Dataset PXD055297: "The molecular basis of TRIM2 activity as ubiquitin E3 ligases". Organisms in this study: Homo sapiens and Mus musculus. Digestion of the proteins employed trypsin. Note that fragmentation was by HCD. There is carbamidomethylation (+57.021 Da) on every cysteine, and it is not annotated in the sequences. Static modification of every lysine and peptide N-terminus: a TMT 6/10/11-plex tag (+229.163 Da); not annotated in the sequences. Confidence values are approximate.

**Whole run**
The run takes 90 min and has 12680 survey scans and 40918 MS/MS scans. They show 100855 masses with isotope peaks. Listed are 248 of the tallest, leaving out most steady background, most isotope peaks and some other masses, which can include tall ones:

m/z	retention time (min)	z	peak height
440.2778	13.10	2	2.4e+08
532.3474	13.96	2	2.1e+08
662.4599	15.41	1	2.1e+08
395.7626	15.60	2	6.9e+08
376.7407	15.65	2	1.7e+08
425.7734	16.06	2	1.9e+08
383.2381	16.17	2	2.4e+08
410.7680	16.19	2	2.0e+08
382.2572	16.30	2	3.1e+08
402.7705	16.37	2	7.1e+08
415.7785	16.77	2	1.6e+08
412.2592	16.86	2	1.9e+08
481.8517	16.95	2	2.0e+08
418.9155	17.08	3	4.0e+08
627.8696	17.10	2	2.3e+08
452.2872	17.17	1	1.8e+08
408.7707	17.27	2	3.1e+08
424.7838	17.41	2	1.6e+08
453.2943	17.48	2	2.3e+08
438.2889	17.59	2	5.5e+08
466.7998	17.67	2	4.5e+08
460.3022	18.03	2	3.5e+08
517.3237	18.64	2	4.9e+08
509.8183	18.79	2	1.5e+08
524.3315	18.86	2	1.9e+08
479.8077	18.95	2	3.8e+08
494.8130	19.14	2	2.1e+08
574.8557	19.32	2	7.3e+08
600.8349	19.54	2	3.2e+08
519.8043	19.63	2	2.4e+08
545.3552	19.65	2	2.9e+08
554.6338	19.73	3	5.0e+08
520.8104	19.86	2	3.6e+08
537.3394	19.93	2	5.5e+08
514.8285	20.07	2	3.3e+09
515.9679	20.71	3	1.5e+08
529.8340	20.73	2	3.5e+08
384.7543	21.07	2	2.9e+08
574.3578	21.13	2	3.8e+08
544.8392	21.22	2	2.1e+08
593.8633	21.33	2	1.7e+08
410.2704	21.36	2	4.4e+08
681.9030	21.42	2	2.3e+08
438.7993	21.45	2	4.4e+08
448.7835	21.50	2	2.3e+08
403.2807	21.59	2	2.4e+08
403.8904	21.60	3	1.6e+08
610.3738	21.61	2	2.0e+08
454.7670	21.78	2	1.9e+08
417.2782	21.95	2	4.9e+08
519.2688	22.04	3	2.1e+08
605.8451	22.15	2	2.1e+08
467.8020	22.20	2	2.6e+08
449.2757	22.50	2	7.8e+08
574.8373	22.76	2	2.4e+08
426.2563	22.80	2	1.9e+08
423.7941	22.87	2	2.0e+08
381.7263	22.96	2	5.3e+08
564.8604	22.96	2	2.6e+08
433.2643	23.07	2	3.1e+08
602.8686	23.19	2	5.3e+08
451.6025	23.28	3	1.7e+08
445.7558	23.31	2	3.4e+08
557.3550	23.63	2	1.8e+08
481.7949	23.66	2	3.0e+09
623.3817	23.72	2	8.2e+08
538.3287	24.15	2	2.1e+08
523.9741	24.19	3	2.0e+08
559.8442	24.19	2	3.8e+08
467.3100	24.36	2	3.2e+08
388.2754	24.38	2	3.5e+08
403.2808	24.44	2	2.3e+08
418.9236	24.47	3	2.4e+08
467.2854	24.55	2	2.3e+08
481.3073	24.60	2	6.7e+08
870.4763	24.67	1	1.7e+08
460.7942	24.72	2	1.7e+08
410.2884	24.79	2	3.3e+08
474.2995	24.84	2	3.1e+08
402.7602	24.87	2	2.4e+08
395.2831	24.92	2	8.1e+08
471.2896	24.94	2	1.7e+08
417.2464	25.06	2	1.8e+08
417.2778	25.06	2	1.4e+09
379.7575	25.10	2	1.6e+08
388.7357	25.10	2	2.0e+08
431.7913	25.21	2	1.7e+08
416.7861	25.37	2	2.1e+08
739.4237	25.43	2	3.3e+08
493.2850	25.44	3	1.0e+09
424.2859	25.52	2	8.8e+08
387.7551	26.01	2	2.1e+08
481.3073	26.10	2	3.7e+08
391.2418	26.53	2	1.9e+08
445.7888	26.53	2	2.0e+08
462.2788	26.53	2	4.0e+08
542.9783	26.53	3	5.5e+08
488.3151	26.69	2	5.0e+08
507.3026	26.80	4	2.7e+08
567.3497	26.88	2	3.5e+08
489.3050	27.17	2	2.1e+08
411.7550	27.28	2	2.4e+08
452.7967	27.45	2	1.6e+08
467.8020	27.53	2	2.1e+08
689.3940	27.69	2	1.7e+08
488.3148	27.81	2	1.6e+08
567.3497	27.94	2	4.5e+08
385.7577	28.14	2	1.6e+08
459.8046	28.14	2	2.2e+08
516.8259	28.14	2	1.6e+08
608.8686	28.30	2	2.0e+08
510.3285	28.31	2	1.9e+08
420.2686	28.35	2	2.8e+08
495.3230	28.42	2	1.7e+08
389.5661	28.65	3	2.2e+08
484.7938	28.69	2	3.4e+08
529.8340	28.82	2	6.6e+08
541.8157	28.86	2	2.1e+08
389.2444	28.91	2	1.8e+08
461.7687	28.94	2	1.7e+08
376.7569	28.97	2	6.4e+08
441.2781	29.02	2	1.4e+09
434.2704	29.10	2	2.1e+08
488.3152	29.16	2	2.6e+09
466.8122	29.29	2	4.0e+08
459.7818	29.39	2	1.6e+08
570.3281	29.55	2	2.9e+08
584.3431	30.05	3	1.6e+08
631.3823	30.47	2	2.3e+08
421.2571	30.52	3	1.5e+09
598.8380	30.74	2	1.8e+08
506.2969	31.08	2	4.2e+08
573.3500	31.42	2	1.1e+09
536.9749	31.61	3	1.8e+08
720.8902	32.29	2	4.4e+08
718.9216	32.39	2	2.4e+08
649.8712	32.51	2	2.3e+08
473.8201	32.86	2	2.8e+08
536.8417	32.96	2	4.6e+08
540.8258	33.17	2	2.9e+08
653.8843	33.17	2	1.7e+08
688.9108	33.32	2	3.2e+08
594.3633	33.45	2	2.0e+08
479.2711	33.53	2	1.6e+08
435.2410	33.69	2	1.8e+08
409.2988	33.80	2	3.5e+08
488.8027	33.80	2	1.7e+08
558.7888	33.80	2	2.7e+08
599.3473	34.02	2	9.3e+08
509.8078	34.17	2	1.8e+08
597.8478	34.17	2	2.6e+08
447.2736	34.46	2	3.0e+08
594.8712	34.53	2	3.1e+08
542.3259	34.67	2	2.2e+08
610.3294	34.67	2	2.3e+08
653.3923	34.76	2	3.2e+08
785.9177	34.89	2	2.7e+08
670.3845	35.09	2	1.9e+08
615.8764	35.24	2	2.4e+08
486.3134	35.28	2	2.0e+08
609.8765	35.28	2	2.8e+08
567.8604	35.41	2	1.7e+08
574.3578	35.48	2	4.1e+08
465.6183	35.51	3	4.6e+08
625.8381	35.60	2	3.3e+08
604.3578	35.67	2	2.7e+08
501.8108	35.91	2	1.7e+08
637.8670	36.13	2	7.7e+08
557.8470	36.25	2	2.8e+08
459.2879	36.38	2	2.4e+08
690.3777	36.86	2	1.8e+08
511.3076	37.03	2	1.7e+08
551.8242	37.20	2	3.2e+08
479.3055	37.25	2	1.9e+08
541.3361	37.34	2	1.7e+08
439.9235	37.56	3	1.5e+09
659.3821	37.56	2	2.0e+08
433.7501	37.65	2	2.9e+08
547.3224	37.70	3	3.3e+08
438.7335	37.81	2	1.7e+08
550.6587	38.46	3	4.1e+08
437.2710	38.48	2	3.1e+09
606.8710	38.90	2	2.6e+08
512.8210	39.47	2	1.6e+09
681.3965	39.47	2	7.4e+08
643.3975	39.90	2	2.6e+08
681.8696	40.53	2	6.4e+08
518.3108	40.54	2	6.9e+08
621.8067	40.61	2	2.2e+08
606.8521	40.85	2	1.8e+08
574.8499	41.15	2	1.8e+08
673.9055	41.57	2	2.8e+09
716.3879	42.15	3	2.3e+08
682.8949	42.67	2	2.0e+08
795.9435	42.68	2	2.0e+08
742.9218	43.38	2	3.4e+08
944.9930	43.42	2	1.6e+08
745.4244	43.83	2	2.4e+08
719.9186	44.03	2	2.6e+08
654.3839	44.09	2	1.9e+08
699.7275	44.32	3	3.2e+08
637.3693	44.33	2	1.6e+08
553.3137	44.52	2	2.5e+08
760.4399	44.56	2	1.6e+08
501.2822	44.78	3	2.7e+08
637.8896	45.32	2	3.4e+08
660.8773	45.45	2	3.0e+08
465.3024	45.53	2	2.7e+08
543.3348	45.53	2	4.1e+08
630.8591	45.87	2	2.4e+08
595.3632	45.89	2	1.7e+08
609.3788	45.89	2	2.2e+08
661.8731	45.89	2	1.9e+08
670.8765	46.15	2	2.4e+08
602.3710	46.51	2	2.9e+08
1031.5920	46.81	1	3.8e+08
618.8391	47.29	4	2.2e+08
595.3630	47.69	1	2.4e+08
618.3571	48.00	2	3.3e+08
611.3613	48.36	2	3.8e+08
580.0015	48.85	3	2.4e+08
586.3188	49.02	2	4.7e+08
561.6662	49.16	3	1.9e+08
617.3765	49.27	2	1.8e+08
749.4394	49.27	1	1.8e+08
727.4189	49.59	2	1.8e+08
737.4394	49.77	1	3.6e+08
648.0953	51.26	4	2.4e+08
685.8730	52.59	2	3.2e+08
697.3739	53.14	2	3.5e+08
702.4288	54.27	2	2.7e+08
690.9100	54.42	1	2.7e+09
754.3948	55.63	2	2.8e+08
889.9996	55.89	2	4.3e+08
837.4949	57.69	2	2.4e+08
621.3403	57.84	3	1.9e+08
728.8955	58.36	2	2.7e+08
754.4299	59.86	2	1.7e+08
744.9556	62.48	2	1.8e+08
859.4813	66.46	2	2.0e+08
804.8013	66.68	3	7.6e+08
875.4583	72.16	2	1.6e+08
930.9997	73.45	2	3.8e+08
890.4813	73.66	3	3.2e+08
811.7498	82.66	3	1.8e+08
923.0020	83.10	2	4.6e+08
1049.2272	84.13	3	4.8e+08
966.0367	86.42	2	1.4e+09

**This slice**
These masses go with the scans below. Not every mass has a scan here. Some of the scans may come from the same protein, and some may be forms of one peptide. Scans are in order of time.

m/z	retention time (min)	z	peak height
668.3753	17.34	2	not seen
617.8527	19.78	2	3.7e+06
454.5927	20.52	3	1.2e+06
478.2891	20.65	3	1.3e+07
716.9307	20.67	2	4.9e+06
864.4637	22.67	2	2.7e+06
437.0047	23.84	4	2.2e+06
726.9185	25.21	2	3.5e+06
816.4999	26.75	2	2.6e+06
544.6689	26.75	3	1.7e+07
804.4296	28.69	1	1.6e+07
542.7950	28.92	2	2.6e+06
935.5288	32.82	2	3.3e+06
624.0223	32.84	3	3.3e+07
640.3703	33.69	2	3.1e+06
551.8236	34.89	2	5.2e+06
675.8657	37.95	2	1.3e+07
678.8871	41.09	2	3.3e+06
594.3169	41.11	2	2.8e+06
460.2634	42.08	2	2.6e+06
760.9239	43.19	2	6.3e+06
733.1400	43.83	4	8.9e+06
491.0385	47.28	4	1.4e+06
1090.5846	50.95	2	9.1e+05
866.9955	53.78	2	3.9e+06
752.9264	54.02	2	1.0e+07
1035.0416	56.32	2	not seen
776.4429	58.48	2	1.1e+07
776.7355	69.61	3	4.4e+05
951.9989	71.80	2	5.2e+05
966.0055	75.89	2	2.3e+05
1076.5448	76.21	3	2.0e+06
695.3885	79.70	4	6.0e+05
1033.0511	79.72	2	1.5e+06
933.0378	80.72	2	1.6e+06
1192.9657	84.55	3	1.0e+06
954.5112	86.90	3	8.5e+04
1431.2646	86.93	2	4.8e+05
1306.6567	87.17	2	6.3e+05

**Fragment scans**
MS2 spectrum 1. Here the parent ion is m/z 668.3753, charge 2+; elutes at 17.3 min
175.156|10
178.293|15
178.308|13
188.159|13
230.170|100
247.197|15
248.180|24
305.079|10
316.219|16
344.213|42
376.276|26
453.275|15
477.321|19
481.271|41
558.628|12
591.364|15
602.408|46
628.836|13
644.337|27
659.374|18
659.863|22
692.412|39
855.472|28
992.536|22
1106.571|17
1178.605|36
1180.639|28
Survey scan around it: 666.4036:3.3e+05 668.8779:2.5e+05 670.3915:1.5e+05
Match: NHYTNTK (confidence 0.99)
Peaks accounted for:
* 376.276 = y1
* 477.321 = y2
* 591.364 = y3
* 692.412 = y4
* 855.472 = y5
* 992.536 = y6
* 344.213 = b1
* 481.271 = b2
* 644.337 = b3
* 316.219 = a1
* 453.275 = a2
* 659.374 = parent-H2O++
* 659.863 = parent-NH3++
* 230.170 = tag ion

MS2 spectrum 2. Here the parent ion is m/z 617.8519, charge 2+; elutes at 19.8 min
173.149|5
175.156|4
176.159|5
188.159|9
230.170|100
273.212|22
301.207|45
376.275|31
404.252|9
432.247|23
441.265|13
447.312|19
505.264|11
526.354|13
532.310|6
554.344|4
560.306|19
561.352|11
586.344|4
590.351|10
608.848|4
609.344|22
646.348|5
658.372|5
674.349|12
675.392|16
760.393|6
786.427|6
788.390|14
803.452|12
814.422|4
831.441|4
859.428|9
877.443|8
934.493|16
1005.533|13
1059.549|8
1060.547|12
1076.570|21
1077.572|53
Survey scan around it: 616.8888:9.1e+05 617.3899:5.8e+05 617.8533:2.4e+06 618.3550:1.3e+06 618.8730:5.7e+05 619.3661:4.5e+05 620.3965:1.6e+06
Match: AMQNNAK (confidence 0.99)
Peaks accounted for:
* 376.275 = y1
* 447.312 = y2
* 561.352 = y3
* 675.392 = y4
* 803.452 = y5
* 934.493 = y6
* 301.207 = b1
* 432.247 = b2
* 560.306 = b3
* 674.349 = b4
* 788.390 = b5
* 859.428 = b6
* 658.372 = y4-NH3
* 786.427 = y5-NH3
* 273.212 = a1
* 404.252 = a2
* 532.310 = a3
* 760.393 = a5
* 608.848 = parent-H2O++
* 609.344 = parent-NH3++
* 230.170 = tag ion

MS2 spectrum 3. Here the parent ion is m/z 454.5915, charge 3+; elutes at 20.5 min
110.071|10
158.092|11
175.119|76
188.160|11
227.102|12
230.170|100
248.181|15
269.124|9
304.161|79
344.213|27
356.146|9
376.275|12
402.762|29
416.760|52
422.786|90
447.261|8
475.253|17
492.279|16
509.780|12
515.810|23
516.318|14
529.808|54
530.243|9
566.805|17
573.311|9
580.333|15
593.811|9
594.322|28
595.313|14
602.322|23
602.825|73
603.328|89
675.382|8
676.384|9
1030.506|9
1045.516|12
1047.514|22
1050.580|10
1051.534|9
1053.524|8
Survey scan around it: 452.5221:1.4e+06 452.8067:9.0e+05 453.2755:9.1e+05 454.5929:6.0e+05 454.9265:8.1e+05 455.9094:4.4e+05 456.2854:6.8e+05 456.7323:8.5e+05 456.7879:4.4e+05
Match: NMKPEER (confidence 0.95)
Peaks accounted for:
* 175.119 = y1
* 304.161 = y2
* 509.780 = y6++
* 344.213 = b1
* 475.253 = b2
* 416.760 = b3++
* 529.808 = b5++
* 594.322 = b6++
* 158.092 = y1-NH3
* 447.261 = a2
* 356.146 = internal PEE
* 230.170 = tag ion

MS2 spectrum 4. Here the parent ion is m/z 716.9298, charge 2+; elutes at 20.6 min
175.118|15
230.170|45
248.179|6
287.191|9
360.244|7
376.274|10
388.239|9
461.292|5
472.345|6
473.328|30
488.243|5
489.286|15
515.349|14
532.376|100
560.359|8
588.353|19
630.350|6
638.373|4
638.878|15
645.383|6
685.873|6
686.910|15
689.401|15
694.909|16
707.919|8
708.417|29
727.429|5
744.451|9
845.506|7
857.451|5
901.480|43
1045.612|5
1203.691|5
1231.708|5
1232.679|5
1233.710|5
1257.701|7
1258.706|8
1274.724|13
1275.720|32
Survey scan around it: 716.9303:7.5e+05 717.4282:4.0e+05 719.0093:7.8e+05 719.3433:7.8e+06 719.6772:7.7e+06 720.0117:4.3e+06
Match: GTTVTPDKR (confidence 0.99)
Peaks accounted for:
* 175.118 = y1
* 532.376 = y2
* 744.451 = y4
* 845.506 = y5
* 1045.612 = y7
* 287.191 = b1
* 388.239 = b2
* 489.286 = b3
* 588.353 = b4
* 689.401 = b5
* 901.480 = b7
* 515.349 = y2-NH3
* 727.429 = y4-NH3
* 360.244 = a2
* 461.292 = a3
* 560.359 = a4
* 707.919 = parent-H2O++
* 708.417 = parent-NH3++
* 230.170 = tag ion

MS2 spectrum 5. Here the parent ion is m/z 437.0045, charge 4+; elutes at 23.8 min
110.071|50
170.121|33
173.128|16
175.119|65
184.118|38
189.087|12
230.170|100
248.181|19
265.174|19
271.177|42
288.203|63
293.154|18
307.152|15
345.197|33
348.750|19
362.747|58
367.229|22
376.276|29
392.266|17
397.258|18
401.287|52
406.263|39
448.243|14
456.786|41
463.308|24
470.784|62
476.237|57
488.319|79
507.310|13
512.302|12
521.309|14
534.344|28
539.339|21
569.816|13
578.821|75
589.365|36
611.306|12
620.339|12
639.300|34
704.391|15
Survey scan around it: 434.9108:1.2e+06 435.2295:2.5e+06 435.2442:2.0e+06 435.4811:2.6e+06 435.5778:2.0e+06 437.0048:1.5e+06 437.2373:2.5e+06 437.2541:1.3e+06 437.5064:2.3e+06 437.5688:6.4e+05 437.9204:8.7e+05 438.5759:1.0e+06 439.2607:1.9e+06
Match: HKSETDTSLIR (confidence 0.99)
Peaks accounted for:
* 175.119 = y1
* 288.203 = y2
* 401.287 = y3
* 488.319 = y4
* 589.365 = y5
* 704.391 = y6
* 367.229 = b1
* 184.118 = b1++
* 362.747 = b2++
* 406.263 = b3++
* 271.177 = b3+++
* 470.784 = b4++
* 521.309 = b5++
* 578.821 = b6++
* 397.258 = b3-H2O++
* 512.302 = b5-H2O++
* 569.816 = b6-H2O++
* 620.339 = b7-H2O++
* 189.087 = internal TS
* 110.071 = imm H
* 230.170 = tag ion

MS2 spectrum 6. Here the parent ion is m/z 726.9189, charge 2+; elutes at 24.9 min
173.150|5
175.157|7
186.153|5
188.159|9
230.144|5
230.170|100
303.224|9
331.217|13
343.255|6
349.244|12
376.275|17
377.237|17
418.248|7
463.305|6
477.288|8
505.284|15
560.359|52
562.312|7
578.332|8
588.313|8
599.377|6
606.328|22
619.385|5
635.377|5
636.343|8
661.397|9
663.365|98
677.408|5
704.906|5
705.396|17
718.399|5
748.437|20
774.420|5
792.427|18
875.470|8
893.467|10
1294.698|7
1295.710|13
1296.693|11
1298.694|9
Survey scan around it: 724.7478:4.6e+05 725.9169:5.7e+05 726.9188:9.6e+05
Match: TSSTVSTPSK (confidence 0.99)
Peaks accounted for:
* 376.275 = y1
* 463.305 = y2
* 560.359 = y3
* 748.437 = y5
* 331.217 = b1
* 418.248 = b2
* 505.284 = b3
* 606.328 = b4
* 705.396 = b5
* 792.427 = b6
* 893.467 = b7
* 588.313 = b4-H2O
* 774.420 = b6-H2O
* 875.470 = b7-H2O
* 303.224 = a1
* 477.288 = a3
* 578.332 = a4
* 718.399 = parent-NH3++
* 230.170 = tag ion

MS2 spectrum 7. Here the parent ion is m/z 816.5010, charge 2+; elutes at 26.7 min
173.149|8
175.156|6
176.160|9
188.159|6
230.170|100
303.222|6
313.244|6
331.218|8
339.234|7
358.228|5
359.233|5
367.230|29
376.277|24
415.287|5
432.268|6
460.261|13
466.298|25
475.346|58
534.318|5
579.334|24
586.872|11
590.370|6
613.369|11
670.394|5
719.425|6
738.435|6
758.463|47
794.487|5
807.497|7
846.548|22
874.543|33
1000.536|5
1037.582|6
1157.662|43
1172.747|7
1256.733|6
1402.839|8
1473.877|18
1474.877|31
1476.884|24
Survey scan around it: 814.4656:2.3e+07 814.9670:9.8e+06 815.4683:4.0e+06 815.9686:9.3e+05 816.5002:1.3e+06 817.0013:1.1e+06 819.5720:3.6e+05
Match: TEGKPADVK (confidence 0.99)
Peaks accounted for:
* 376.277 = y1
* 475.346 = y2
* 590.370 = y3
* 758.463 = y5
* 1172.747 = y7
* 586.872 = y7++
* 331.218 = b1
* 460.261 = b2
* 874.543 = b4
* 1157.662 = b7
* 579.334 = b7++
* 1256.733 = b8
* 303.222 = a1
* 432.268 = a2
* 846.548 = a4
* 807.497 = parent-H2O++
* 415.287 = internal GK
* 230.170 = tag ion

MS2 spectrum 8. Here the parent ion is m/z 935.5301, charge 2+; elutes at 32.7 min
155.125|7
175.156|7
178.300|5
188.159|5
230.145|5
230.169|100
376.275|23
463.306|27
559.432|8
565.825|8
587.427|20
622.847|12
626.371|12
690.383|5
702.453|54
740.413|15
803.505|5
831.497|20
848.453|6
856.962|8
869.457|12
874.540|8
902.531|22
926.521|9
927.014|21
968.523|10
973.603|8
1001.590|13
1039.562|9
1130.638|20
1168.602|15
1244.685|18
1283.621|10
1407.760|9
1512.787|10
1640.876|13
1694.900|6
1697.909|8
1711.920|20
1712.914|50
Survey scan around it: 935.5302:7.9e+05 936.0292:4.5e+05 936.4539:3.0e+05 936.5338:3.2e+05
Match: KDEAVENYSK (confidence 0.99)
Peaks accounted for:
* 376.275 = y1
* 463.306 = y2
* 626.371 = y3
* 740.413 = y4
* 869.457 = y5
* 968.523 = y6
* 1039.562 = y7
* 1168.602 = y8
* 1283.621 = y9
* 587.427 = b1
* 702.453 = b2
* 831.497 = b3
* 902.531 = b4
* 1130.638 = b6
* 565.825 = b6++
* 1244.685 = b7
* 622.847 = b7++
* 1407.760 = b8
* 559.432 = a1
* 803.505 = a3
* 874.540 = a4
* 926.521 = parent-H2O++
* 927.014 = parent-NH3++
* 230.169 = tag ion

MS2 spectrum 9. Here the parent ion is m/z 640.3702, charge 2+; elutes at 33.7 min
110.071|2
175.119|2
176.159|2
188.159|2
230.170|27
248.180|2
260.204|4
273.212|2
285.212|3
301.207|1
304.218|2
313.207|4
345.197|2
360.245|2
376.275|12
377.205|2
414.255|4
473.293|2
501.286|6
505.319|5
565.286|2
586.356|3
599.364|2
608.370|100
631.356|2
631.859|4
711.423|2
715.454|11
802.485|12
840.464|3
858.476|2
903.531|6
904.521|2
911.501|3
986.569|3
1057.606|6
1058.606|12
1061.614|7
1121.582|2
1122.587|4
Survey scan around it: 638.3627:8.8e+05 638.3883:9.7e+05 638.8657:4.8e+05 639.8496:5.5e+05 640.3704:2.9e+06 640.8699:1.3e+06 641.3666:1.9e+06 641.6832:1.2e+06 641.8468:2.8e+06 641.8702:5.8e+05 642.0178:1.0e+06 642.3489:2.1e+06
Match: M[+15.9949]TSPLEK (confidence 0.99)
Peaks accounted for:
* 376.275 = y1
* 505.319 = y2
* 715.454 = y4
* 802.485 = y5
* 903.531 = y6
* 377.205 = b1
* 565.286 = b3
* 414.255 = b2-CH4SO
* 501.286 = b3-CH4SO
* 711.423 = b5-CH4SO
* 840.464 = b6-CH4SO
* 608.370 = parent-CH4SO++
* 631.859 = parent-NH3++
* 230.170 = tag ion

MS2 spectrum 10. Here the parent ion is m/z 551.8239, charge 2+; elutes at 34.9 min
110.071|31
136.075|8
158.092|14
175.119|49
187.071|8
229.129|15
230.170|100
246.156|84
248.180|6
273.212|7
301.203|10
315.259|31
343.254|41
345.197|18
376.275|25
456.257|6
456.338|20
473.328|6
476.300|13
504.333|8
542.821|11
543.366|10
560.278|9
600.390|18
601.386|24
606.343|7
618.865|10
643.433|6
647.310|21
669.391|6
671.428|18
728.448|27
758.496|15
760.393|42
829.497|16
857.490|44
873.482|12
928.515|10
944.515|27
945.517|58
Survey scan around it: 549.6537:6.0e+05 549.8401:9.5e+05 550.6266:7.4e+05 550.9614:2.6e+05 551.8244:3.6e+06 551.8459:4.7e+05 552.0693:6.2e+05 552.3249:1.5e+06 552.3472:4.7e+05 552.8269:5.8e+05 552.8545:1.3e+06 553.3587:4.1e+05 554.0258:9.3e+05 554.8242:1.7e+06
Match: ILSGAGEAR (confidence 0.99)
Peaks accounted for:
* 175.119 = y1
* 246.156 = y2
* 560.278 = y6
* 647.310 = y7
* 760.393 = y8
* 343.254 = b1
* 456.338 = b2
* 543.366 = b3
* 600.390 = b4
* 671.428 = b5
* 728.448 = b6
* 857.490 = b7
* 158.092 = y1-NH3
* 229.129 = y2-NH3
* 315.259 = a1
* 643.433 = a5
* 829.497 = a7
* 542.821 = parent-H2O++
* 187.071 = internal GE
* 230.170 = tag ion

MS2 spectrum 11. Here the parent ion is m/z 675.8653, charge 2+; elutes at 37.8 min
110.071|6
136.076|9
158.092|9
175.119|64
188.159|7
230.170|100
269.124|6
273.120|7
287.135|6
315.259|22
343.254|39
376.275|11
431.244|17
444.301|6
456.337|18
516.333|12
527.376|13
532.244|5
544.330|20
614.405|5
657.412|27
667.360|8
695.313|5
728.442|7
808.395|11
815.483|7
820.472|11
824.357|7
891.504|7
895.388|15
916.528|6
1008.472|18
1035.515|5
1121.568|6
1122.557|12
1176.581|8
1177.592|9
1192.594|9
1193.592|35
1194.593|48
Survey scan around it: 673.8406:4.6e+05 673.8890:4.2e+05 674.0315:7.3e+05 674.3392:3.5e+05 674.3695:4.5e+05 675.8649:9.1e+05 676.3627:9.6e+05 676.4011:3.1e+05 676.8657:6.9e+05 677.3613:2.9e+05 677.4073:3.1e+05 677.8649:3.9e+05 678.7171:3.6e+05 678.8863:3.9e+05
Match: LIASNSTMER (confidence 0.99)
Peaks accounted for:
* 175.119 = y1
* 824.357 = y7
* 895.388 = y8
* 1008.472 = y9
* 343.254 = b1
* 456.337 = b2
* 527.376 = b3
* 614.405 = b4
* 728.442 = b5
* 815.483 = b6
* 916.528 = b7
* 158.092 = y1-NH3
* 287.135 = y2-NH3
* 315.259 = a1
* 667.360 = parent-NH3++
* 273.120 = internal ASN
* 230.170 = tag ion
Probably mixed in: SNILYAGNDR, charge 2, m/z 676.36; its peaks: b2 431.244, y5 532.244, b3 544.330, b4 657.412, y6 695.313, y7 808.395, b5 820.472, y9 1035.515

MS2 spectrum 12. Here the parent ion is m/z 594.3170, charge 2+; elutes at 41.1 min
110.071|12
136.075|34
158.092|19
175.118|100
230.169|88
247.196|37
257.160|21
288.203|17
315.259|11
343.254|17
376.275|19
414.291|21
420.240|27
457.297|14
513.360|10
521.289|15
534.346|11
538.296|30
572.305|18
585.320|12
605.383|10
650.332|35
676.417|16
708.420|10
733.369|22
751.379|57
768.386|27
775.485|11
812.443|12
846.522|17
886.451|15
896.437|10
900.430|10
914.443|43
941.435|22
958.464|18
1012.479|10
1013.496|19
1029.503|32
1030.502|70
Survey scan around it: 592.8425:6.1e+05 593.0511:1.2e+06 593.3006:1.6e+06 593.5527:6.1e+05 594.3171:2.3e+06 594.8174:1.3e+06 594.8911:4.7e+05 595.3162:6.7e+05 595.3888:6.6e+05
Match: W[+3.9949]TETYVR (confidence 0.90)
Peaks accounted for:
* 175.118 = y1
* 538.296 = y4
* 768.386 = y6
* 420.240 = b1
* 521.289 = b2
* 650.332 = b3
* 751.379 = b4
* 914.443 = b5
* 158.092 = y1-NH3
* 257.160 = y2-NH3
* 733.369 = b4-H2O
* 896.437 = b5-H2O
* 886.451 = a5
* 136.075 = imm Y
* 230.169 = tag ion

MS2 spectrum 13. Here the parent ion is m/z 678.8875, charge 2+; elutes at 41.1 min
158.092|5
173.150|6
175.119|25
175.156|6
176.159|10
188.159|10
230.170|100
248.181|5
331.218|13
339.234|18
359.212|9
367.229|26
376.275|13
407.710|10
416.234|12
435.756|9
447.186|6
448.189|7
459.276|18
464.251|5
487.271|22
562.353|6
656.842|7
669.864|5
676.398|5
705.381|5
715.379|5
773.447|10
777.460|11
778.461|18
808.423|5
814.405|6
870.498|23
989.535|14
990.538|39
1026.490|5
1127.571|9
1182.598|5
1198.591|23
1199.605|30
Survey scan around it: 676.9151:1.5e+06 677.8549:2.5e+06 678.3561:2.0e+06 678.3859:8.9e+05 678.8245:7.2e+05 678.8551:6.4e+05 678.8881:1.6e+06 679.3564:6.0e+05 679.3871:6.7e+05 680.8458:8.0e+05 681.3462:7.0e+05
Match: EGAPPNWK (confidence 0.99)
Peaks accounted for:
* 376.275 = y1
* 562.353 = y2
* 676.398 = y3
* 773.447 = y4
* 870.498 = y5
* 435.756 = y5++
* 359.212 = b1
* 416.234 = b2
* 487.271 = b3
* 331.218 = a1
* 459.276 = a3
* 230.170 = tag ion

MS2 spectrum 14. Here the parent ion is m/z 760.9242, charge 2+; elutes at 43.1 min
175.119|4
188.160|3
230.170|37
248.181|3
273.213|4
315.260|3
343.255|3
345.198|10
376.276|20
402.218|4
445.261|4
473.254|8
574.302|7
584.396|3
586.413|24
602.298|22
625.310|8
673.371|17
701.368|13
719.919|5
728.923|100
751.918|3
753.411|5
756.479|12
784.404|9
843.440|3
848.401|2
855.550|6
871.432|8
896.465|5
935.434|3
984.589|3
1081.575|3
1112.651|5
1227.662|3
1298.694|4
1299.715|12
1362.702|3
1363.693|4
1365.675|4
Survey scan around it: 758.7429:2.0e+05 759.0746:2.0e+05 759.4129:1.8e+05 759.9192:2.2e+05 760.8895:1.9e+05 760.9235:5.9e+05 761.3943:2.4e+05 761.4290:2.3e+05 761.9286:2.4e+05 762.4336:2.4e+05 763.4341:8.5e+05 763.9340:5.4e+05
Match: DGAEVM[+15.9949]SPLK (confidence 0.99)
Peaks accounted for:
* 376.276 = y1
* 586.413 = y3
* 345.198 = b1
* 402.218 = b2
* 473.254 = b3
* 602.298 = b4
* 701.368 = b5
* 848.401 = b6
* 935.434 = b7
* 756.479 = y5-CH4SO
* 855.550 = y6-CH4SO
* 984.589 = y7-CH4SO
* 1112.651 = y9-CH4SO
* 784.404 = b6-CH4SO
* 871.432 = b7-CH4SO
* 1081.575 = b9-CH4SO
* 445.261 = a3
* 574.302 = a4
* 673.371 = a5
* 728.923 = parent-CH4SO++
* 751.918 = parent-H2O++
* 230.170 = tag ion

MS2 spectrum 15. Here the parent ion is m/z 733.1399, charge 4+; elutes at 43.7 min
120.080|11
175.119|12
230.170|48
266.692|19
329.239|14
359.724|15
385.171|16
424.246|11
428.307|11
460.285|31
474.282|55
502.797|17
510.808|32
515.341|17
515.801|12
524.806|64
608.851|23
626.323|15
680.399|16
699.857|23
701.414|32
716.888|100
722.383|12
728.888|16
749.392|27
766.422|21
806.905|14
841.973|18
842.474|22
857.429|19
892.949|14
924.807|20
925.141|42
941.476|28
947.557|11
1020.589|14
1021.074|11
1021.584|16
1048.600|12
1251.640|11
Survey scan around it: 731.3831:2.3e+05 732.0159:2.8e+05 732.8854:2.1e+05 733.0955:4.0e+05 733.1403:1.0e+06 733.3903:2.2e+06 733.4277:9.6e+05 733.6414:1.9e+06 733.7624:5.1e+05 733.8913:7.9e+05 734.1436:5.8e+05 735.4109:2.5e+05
Match: KGSSETPATDVFSSTEEGEKR (confidence 0.99)
Peaks accounted for:
* 175.119 = y1
* 266.692 = y2++
* 359.724 = y4++
* 424.246 = y5++
* 1251.640 = y9
* 626.323 = y9++
* 699.857 = y10++
* 749.392 = y11++
* 806.905 = y12++
* 857.429 = y13++
* 892.949 = y14++
* 941.476 = y15++
* 947.557 = b5
* 474.282 = b5++
* 1048.600 = b6
* 524.806 = b6++
* 608.851 = b8++
* 716.888 = b10++
* 766.422 = b11++
* 701.414 = y4-NH3
* 515.801 = b6-H2O++
* 728.888 = parent-NH3++++
* 385.171 = internal PATD
* 120.080 = imm F
* 230.170 = tag ion

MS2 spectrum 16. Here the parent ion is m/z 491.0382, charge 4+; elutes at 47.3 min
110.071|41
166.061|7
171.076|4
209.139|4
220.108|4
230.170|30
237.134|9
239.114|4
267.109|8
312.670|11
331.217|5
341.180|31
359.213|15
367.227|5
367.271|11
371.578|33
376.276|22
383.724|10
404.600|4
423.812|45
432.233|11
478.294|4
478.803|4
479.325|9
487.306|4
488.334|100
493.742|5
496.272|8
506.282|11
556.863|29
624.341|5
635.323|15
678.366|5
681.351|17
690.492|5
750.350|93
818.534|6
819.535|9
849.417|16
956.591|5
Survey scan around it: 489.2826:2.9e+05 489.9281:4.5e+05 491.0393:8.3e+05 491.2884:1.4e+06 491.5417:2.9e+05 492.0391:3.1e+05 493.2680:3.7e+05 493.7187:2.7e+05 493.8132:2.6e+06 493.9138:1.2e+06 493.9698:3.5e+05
Match: EFEDVHELKK (confidence 0.99)
Peaks accounted for:
* 376.276 = y1
* 367.271 = y2++
* 423.812 = y3++
* 488.334 = y4++
* 556.863 = y5++
* 371.578 = y5+++
* 404.600 = y6+++
* 359.213 = b1
* 506.282 = b2
* 635.323 = b3
* 750.350 = b4
* 849.417 = b5
* 493.742 = b6++
* 479.325 = y4-H2O++
* 331.217 = a1
* 209.139 = internal VH-CO
* 237.134 = internal VH
* 239.114 = internal HE-CO
* 267.109 = internal HE
* 110.071 = imm H
* 230.170 = tag ion

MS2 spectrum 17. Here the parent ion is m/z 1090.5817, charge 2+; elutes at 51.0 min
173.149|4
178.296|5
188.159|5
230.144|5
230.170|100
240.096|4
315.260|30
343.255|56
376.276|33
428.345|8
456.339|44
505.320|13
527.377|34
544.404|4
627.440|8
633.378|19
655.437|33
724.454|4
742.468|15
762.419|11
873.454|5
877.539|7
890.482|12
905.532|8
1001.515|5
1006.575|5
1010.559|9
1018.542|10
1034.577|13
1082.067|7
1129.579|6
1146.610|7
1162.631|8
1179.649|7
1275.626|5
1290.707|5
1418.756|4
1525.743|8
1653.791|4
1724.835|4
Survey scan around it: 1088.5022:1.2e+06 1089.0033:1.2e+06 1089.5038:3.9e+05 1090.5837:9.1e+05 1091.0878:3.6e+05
Match: LLAQSYEQQQEQEK (confidence 0.99)
Peaks accounted for:
* 376.276 = y1
* 505.320 = y2
* 633.378 = y3
* 762.419 = y4
* 890.482 = y5
* 1018.542 = y6
* 1146.610 = y7
* 1525.743 = y10
* 1653.791 = y11
* 1724.835 = y12
* 343.255 = b1
* 456.339 = b2
* 527.377 = b3
* 655.437 = b4
* 742.468 = b5
* 905.532 = b6
* 1034.577 = b7
* 1162.631 = b8
* 1290.707 = b9
* 1418.756 = b10
* 873.454 = y5-NH3
* 1001.515 = y6-NH3
* 1129.579 = y7-NH3
* 724.454 = b5-H2O
* 315.260 = a1
* 428.345 = a2
* 627.440 = a4
* 877.539 = a6
* 1006.575 = a7
* 1082.067 = parent-NH3++
* 230.170 = tag ion

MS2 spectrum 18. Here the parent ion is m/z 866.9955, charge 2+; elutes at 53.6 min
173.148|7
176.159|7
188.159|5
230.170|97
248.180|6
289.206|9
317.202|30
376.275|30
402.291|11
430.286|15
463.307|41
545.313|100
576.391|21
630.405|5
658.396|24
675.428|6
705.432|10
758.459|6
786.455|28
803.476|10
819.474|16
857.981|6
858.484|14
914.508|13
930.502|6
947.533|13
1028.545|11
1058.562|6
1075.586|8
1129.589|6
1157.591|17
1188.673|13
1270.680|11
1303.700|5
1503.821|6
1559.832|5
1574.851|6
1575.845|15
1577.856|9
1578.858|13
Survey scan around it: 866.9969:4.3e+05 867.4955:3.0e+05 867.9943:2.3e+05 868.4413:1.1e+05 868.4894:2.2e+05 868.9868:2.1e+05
Match: SLDLQQNEISK (confidence 0.99)
Peaks accounted for:
* 376.275 = y1
* 463.307 = y2
* 576.391 = y3
* 705.432 = y4
* 819.474 = y5
* 947.533 = y6
* 1075.586 = y7
* 1188.673 = y8
* 1303.700 = y9
* 317.202 = b1
* 430.286 = b2
* 545.313 = b3
* 658.396 = b4
* 786.455 = b5
* 914.508 = b6
* 1028.545 = b7
* 1157.591 = b8
* 1270.680 = b9
* 930.502 = y6-NH3
* 1058.562 = y7-NH3
* 289.206 = a1
* 402.291 = a2
* 758.459 = a5
* 857.981 = parent-H2O++
* 858.484 = parent-NH3++
* 230.170 = tag ion

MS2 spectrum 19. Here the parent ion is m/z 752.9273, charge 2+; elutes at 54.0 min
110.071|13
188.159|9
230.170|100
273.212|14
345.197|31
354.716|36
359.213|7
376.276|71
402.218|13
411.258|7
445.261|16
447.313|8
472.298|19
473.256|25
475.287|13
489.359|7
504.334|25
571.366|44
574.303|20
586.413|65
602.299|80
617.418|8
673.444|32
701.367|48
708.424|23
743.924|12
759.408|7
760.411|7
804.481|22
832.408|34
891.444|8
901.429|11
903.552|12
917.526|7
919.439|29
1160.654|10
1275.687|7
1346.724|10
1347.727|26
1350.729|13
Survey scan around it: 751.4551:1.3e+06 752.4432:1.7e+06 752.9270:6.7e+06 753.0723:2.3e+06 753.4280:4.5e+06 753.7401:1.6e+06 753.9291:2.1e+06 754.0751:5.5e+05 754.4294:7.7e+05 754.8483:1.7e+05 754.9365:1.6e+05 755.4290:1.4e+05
Relative to scan 14, the neutral mass is about 15.99 Da lighter. Shared peaks include scan 14's b1, b2, b3, b4, b5, y1 and y3. Shifted by that mass: scan 14's b6 to 832.408, b7 to 919.439.
Match: DGAEVMSPLK (confidence 0.99)
Peaks accounted for:
* 376.276 = y1
* 489.359 = y2
* 586.413 = y3
* 673.444 = y4
* 804.481 = y5
* 903.552 = y6
* 1160.654 = y9
* 345.197 = b1
* 402.218 = b2
* 473.256 = b3
* 602.299 = b4
* 701.367 = b5
* 832.408 = b6
* 919.439 = b7
* 901.429 = b7-H2O
* 445.261 = a3
* 574.303 = a4
* 891.444 = a7
* 743.924 = parent-H2O++
* 230.170 = tag ion

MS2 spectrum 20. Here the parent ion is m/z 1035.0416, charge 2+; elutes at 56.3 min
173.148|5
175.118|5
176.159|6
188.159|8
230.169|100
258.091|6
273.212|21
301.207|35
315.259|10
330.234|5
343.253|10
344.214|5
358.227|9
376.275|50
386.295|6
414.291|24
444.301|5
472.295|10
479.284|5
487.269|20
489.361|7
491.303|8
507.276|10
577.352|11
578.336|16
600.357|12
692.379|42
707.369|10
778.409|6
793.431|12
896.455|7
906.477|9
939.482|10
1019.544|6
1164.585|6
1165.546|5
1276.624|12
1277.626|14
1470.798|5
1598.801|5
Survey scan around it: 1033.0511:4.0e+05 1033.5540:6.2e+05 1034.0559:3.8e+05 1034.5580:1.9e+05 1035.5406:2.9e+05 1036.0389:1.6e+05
Match: AIYDTPCIQAESDK (confidence 0.90)
Peaks accounted for:
* 376.275 = y1
* 491.303 = y2
* 578.336 = y3
* 707.369 = y4
* 778.409 = y5
* 906.477 = y6
* 1019.544 = y7
* 1276.624 = y9
* 301.207 = b1
* 414.291 = b2
* 577.352 = b3
* 692.379 = b4
* 793.431 = b5
* 273.212 = a1
* 386.295 = a2
* 258.091 = internal PC
* 230.169 = tag ion
* 1277.626 = y9 iso1

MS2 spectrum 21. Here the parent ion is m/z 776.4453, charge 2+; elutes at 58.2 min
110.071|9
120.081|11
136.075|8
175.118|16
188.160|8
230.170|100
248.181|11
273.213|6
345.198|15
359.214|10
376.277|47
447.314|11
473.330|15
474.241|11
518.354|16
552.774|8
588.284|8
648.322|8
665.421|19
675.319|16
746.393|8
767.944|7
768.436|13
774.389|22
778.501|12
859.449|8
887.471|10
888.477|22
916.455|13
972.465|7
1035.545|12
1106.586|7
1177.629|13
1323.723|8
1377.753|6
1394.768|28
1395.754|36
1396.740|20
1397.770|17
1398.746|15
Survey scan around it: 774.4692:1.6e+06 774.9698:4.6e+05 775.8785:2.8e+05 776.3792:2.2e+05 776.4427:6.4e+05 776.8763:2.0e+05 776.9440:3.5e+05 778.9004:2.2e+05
Match: DENSVIFAAK (confidence 0.99)
Peaks accounted for:
* 376.277 = y1
* 447.314 = y2
* 518.354 = y3
* 665.421 = y4
* 778.501 = y5
* 345.198 = b1
* 474.241 = b2
* 588.284 = b3
* 675.319 = b4
* 774.389 = b5
* 887.471 = b6
* 746.393 = a5
* 120.081 = imm F
* 230.170 = tag ion

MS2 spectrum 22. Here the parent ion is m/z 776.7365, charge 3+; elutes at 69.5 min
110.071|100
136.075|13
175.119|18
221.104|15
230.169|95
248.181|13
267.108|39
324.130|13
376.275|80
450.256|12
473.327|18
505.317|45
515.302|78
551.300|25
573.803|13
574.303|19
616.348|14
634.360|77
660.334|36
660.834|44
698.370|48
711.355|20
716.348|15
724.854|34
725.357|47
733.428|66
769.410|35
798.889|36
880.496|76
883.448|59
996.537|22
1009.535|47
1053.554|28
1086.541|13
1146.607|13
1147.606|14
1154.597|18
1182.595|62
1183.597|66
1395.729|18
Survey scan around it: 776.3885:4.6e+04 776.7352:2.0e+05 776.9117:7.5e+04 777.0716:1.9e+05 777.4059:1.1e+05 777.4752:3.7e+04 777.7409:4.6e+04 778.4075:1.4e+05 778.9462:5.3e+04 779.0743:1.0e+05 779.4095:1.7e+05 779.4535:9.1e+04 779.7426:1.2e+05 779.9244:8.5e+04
Match: GYTFANLGEHEFVEEK (confidence 0.99)
Peaks accounted for:
* 376.275 = y1
* 505.317 = y2
* 634.360 = y3
* 733.428 = y4
* 880.496 = y5
* 1009.535 = y6
* 1146.607 = y7
* 573.803 = y7++
* 450.256 = b2
* 551.300 = b3
* 698.370 = b4
* 769.410 = b5
* 883.448 = b6
* 996.537 = b7
* 1053.554 = b8
* 1182.595 = b9
* 660.334 = b10++
* 724.854 = b11++
* 616.348 = y3-H2O
* 716.348 = b11-NH3++
* 1154.597 = a9
* 267.108 = internal EH
* 324.130 = internal GEH
* 110.071 = imm H
* 136.075 = imm Y
* 230.169 = tag ion
* 660.834 = b10++ iso1
* 725.357 = b11++ iso1
* 1147.606 = y7 iso1
* 1183.597 = b9 iso1

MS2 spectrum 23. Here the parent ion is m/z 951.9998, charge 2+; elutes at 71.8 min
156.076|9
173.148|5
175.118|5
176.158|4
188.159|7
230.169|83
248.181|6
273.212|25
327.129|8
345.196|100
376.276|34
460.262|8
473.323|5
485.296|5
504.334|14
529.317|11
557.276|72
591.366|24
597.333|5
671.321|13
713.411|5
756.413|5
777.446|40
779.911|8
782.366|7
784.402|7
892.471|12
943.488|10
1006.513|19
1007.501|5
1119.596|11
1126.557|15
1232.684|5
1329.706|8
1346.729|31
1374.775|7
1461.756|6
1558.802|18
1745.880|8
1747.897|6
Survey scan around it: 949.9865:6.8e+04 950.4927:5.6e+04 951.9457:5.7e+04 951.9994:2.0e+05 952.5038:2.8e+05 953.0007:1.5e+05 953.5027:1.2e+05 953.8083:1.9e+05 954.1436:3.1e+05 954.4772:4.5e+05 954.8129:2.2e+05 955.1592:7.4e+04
Match: DPN[+0.9840]NLLNDWSQK (confidence 0.99)
Peaks accounted for:
* 376.276 = y1
* 504.334 = y2
* 591.366 = y3
* 777.446 = y4
* 892.471 = y5
* 1006.513 = y6
* 1119.596 = y7
* 1232.684 = y8
* 1346.729 = y9
* 1461.756 = y10
* 1558.802 = y11
* 779.911 = y11++
* 345.196 = b1
* 557.276 = b3
* 671.321 = b4
* 784.402 = b5
* 1126.557 = b8
* 1329.706 = y9-NH3
* 756.413 = a5
* 943.488 = parent-NH3++
* 327.129 = internal PN[+0.9840]N
* 230.169 = tag ion

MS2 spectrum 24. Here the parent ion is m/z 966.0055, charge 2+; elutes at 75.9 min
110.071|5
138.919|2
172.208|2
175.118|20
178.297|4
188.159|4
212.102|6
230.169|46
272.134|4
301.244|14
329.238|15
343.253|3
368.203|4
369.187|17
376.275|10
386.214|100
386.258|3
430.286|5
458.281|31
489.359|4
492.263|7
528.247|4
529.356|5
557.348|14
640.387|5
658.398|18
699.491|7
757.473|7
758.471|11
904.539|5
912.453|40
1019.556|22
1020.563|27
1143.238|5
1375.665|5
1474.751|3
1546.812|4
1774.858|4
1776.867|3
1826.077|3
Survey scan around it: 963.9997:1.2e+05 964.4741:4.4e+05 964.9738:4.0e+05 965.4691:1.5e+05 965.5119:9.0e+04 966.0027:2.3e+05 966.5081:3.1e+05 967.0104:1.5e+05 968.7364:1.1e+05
Match: VEVTVFDPNSLDPNR (confidence 0.99)
Peaks accounted for:
* 175.118 = y1
* 386.214 = y3
* 912.453 = y8
* 329.238 = b1
* 458.281 = b2
* 557.348 = b3
* 658.398 = b4
* 757.473 = b5
* 904.539 = b6
* 1019.556 = b7
* 272.134 = y2-NH3
* 368.203 = y3-H2O
* 369.187 = y3-NH3
* 640.387 = b4-H2O
* 301.244 = a1
* 430.286 = a2
* 529.356 = a3
* 212.102 = internal PN
* 230.169 = tag ion
* 1020.563 = b7 iso1

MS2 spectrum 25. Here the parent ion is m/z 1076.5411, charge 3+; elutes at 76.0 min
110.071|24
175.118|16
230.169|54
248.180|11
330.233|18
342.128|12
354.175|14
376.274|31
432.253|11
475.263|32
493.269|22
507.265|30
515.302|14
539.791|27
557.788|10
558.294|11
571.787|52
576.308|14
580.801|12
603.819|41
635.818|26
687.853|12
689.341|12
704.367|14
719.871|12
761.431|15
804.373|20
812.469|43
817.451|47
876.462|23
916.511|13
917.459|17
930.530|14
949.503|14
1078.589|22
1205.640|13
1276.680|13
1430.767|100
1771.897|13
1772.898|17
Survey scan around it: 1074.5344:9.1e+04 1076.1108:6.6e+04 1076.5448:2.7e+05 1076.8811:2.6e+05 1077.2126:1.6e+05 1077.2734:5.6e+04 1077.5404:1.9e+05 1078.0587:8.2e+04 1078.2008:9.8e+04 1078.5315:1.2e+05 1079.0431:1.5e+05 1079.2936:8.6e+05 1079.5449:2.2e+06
Match: GLTM[+15.9949]LDHEQVSPEDPGAQFLIQTGSVGR (confidence 0.99)
Peaks accounted for:
* 175.118 = y1
* 475.263 = y5
* 576.308 = y6
* 704.367 = y7
* 817.451 = y8
* 930.530 = y9
* 1205.640 = y11
* 1276.680 = y12
* 1430.767 = y14
* 1771.897 = y17
* 761.431 = b5
* 876.462 = b6
* 507.265 = b7++
* 571.787 = b8++
* 635.818 = b9++
* 558.294 = y6-H2O
* 812.469 = b6-CH4SO
* 719.871 = b11-H2O++
* 342.128 = internal PED
* 354.175 = internal PGAQ
* 110.071 = imm H
* 230.169 = tag ion
* 1772.898 = y17 iso1

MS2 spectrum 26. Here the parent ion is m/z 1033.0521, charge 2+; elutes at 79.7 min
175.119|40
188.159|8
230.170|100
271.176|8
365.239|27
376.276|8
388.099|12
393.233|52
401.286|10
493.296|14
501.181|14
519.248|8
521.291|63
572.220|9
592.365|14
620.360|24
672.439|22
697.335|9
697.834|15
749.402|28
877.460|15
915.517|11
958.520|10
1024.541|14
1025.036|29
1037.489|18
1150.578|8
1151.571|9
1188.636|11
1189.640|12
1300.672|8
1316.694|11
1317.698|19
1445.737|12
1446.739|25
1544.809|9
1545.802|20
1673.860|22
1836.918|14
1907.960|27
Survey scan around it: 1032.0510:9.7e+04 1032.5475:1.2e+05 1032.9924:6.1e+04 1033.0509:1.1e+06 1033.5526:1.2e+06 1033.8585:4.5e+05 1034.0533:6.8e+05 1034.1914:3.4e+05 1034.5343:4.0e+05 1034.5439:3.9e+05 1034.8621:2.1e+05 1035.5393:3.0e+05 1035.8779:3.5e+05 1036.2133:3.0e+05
Match: YQVEQCINEASIIIR (confidence 0.99)
Peaks accounted for:
* 175.119 = y1
* 401.286 = y3
* 672.439 = y6
* 915.517 = y8
* 1188.636 = y10
* 1316.694 = y11
* 1445.737 = y12
* 1544.809 = y13
* 393.233 = b1
* 521.291 = b2
* 620.360 = b3
* 749.402 = b4
* 877.460 = b5
* 1037.489 = b6
* 1150.578 = b7
* 271.176 = y2-NH3
* 365.239 = a1
* 493.296 = a2
* 592.365 = a3
* 1024.541 = parent-NH3++
* 230.170 = tag ion
* 1025.036 = parent-NH3++ iso1
* 1189.640 = y10 iso1

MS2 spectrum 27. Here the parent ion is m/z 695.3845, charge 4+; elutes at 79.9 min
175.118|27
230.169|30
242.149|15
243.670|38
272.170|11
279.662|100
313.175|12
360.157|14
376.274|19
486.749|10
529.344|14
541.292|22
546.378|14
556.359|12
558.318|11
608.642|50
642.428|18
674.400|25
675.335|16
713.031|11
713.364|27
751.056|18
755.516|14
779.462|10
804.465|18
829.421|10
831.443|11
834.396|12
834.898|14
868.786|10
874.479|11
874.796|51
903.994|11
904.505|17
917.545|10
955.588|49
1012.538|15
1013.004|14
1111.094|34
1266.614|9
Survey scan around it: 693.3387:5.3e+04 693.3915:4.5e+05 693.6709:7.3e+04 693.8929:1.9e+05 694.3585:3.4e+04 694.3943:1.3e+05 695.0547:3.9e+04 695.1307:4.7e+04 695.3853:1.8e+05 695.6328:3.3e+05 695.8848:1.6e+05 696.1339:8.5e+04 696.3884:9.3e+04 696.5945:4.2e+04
Match: GRDPTSESYKEDAELLLQIR (confidence 0.90)
Peaks accounted for:
* 175.118 = y1
* 529.344 = y4
* 642.428 = y5
* 755.516 = y6
* 955.588 = y8
* 1111.094 = y17++
* 831.443 = y19+++
* 558.318 = b3
* 279.662 = b3++
* 486.749 = b7++
* 608.642 = b12+++
* 675.335 = b14+++
* 713.031 = b15+++
* 541.292 = b3-NH3
* 242.149 = internal LQ
* 230.169 = tag ion
* 713.364 = b15+++ iso1

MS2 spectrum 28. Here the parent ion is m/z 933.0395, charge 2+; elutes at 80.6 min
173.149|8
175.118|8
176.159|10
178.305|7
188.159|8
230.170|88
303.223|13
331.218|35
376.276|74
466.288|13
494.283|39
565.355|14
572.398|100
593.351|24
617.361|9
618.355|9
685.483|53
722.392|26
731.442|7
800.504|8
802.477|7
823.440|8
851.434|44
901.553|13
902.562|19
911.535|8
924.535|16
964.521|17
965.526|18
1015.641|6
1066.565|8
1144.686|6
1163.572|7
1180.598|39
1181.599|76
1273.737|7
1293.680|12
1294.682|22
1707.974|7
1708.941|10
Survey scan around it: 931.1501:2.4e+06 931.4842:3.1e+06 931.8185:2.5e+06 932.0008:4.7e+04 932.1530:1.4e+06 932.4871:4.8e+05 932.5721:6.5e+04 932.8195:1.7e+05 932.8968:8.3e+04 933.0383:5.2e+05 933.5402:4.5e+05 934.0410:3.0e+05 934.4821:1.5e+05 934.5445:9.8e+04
Match: TYVEEITDLPVK (confidence 0.99)
Peaks accounted for:
* 376.276 = y1
* 572.398 = y3
* 685.483 = y4
* 800.504 = y5
* 901.553 = y6
* 331.218 = b1
* 494.283 = b2
* 593.351 = b3
* 722.392 = b4
* 851.434 = b5
* 964.521 = b6
* 1180.598 = b8
* 1293.680 = b9
* 303.223 = a1
* 466.288 = a2
* 565.355 = a3
* 823.440 = a5
* 924.535 = parent-NH3++
* 230.170 = tag ion
* 965.526 = b6 iso1

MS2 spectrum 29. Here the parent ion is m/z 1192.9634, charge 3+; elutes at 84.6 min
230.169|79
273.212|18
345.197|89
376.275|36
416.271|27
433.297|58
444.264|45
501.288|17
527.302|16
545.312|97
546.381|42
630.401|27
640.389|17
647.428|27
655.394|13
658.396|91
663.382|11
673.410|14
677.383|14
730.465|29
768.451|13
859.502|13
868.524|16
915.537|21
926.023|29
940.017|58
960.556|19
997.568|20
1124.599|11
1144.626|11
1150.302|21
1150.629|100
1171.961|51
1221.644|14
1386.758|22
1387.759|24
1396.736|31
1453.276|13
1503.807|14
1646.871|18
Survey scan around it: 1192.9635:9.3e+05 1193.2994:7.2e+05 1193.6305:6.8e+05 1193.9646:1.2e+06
Match: DVTLPLEAERPLVTDM[+15.9949]TPSLETEM[+15.9949]TLGK (confidence 0.90)
Peaks accounted for:
* 376.275 = y1
* 433.297 = y2
* 546.381 = y3
* 647.428 = y4
* 345.197 = b1
* 444.264 = b2
* 545.312 = b3
* 658.396 = b4
* 868.524 = b6
* 997.568 = b7
* 677.383 = b10++
* 940.017 = b15++
* 630.401 = y4-NH3
* 730.465 = y5-CH4SO
* 859.502 = y6-CH4SO
* 960.556 = y7-CH4SO
* 1386.758 = y11-CH4SO
* 527.302 = b3-H2O
* 640.389 = b4-H2O
* 416.271 = a2
* 230.169 = tag ion
* 1387.759 = y11-CH4SO iso1

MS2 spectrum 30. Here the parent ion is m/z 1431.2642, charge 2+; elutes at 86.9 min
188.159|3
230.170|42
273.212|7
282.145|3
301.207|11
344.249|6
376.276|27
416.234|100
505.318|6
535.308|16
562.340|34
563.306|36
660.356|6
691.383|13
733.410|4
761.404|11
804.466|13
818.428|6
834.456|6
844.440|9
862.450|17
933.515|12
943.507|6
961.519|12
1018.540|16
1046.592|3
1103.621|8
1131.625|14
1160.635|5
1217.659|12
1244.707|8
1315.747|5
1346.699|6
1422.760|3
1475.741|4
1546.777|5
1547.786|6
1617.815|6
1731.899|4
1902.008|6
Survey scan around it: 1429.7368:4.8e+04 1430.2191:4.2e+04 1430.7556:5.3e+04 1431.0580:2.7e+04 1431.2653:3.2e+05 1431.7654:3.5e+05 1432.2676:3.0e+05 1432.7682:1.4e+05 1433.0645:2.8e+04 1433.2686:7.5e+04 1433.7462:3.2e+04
Match: ADFPTTVGLLAAEEGGGLELEGEK (confidence 0.99)
Peaks accounted for:
* 376.276 = y1
* 505.318 = y2
* 562.340 = y3
* 691.383 = y4
* 804.466 = y5
* 933.515 = y6
* 1046.592 = y7
* 1103.621 = y8
* 1160.635 = y9
* 1217.659 = y10
* 1346.699 = y11
* 1475.741 = y12
* 1546.777 = y13
* 1617.815 = y14
* 301.207 = b1
* 416.234 = b2
* 563.306 = b3
* 660.356 = b4
* 761.404 = b5
* 862.450 = b6
* 961.519 = b7
* 1018.540 = b8
* 1131.625 = b9
* 1244.707 = b10
* 1315.747 = b11
* 844.440 = b6-H2O
* 943.507 = b7-H2O
* 273.212 = a1
* 535.308 = a3
* 733.410 = a5
* 834.456 = a6
* 1422.760 = parent-NH3++
* 230.170 = tag ion
* 1547.786 = y13 iso1

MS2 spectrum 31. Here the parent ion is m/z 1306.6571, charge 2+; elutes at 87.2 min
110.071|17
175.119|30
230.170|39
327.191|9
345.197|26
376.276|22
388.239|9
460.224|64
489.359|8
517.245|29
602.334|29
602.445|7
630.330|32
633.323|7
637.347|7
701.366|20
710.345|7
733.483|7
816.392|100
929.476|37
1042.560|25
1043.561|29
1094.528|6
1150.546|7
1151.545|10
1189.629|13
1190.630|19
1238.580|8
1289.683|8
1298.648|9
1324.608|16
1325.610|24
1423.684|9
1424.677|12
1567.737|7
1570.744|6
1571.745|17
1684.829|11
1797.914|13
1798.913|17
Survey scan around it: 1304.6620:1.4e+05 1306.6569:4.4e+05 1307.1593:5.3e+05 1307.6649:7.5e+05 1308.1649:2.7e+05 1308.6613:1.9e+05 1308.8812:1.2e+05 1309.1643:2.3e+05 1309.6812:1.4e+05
Match: DDGLADLLFVSSGPTNASAFTER (confidence 0.99)
Peaks accounted for:
* 175.119 = y1
* 710.345 = y6
* 1150.546 = y11
* 1324.608 = y13
* 1423.684 = y14
* 1570.744 = y15
* 345.197 = b1
* 460.224 = b2
* 517.245 = b3
* 630.330 = b4
* 701.366 = b5
* 816.392 = b6
* 929.476 = b7
* 1042.560 = b8
* 1189.629 = b9
* 602.334 = a4
* 230.170 = tag ion
* 1043.561 = b8 iso1
* 1151.545 = y11 iso1
* 1190.630 = b9 iso1
* 1325.610 = y13 iso1
* 1424.677 = y14 iso1

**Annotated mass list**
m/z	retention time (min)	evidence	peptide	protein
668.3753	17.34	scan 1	NHYTNTK	Rbm27 (or a close relative)
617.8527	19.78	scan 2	AMQNNAK	Adrm1
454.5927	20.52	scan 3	NMKPEER	Rbm27
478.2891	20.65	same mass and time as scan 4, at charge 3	GTTVTPDKR	Adrm1
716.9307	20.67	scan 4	GTTVTPDKR	Adrm1
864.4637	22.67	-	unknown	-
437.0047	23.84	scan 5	HKSETDTSLIR	Cct6a
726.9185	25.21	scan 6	TSSTVSTPSK	Rbm27
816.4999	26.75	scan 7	TEGKPADVK	Map4
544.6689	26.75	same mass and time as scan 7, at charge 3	TEGKPADVK	Map4
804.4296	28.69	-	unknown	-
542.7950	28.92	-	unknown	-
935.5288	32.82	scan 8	KDEAVENYSK	Strbp
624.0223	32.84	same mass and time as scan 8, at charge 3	KDEAVENYSK	Strbp
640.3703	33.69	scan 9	M[+15.9949]TSPLEK	Me2
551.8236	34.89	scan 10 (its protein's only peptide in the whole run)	ILSGAGEAR	Atp2b2 (rests on one peptide)
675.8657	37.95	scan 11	LIASNSTMER	Actl6b
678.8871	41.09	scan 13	EGAPPNWK	Actl6b
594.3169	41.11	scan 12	W[+3.9949]TETYVR	Eif3b
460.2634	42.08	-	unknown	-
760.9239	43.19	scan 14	DGAEVM[+15.9949]SPLK	Actl6b
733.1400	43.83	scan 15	KGSSETPATDVFSSTEEGEKR	Psmd12
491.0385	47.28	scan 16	EFEDVHELKK	Lrrc17
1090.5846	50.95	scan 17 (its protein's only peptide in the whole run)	LLAQSYEQQQEQEK	Amotl2 (rests on one peptide)
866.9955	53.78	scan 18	SLDLQQNEISK	Lrrc17
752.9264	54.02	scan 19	DGAEVMSPLK	Actl6b
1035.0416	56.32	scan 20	AIYDTPCIQAESDK	Psmd12
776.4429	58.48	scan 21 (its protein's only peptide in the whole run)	DENSVIFAAK	Sos2 (rests on one peptide)
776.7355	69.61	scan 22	GYTFANLGEHEFVEEK	Sae1
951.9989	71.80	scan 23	DPN[+0.9840]NLLNDWSQK	Psmd12
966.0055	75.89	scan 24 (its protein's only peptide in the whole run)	VEVTVFDPNSLDPNR	Ergic3 (rests on one peptide)
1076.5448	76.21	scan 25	GLTM[+15.9949]LDHEQVSPEDPGAQFLIQTGSVGR	Sae1
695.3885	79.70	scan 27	GRDPTSESYKEDAELLLQIR	Sae1
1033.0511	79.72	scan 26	YQVEQCINEASIIIR	Strbp
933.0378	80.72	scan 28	TYVEEITDLPVK	Psmd12
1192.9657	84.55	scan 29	DVTLPLEAERPLVTDM[+15.9949]TPSLETEM[+15.9949]TLGK	Map4
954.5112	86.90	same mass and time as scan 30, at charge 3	ADFPTTVGLLAAEEGGGLELEGEK	Actl6b
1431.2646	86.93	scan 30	ADFPTTVGLLAAEEGGGLELEGEK	Actl6b
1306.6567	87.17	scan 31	DDGLADLLFVSSGPTNASAFTER	Map4

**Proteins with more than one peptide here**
- Scans 1, 3 and 6: 3 peptides of RNA-binding protein 27 (Rbm27, Q5SFM8). These scans cover residues 595-601, 854-860 and 883-892 of its 1060 residues. 1 of the peptides could also come from a close relative.
- Scans 2 and 4: 2 peptides of Proteasomal ubiquitin receptor ADRM1 (Adrm1, Q9JKV1). These scans cover residues 35-43 and 380-386 of its 407 residues.
- Scans 7, 29 and 31: 3 peptides of Microtubule-associated protein 4 (Map4, P27546). These scans cover residues 146-168, 431-458 and 812-820 of its 1125 residues.
- Scans 8 and 26: 2 peptides of Spermatid perinuclear RNA-binding protein (Strbp, Q91WM1). These scans cover residues 66-75 and 137-151 of its 672 residues.
- Scans 11, 13, 14, 19 and 30: 4 peptides of Actin-like protein 6B (Actl6b, Q99MR0). These scans cover residues 35-58, 77-86, 228-235 and 377-386 of its 426 residues.
- Scans 15, 20, 23 and 28: 4 peptides of 26S proteasome non-ATPase regulatory subunit 12 (Psmd12, Q9D8W5). These scans cover residues 110-121, 249-262, 330-350 and 420-431 of its 456 residues.
- Scans 16 and 18: 2 peptides of Leucine-rich repeat-containing protein 17 (Lrrc17, Q9CXD9). These scans cover residues 111-121 and 289-298 of its 443 residues.
- Scans 22, 25 and 27: 3 peptides of SUMO-activating enzyme subunit 1 (Sae1, Q9R1T2). These scans cover residues 66-93, 167-182 and 258-277 of its 350 residues.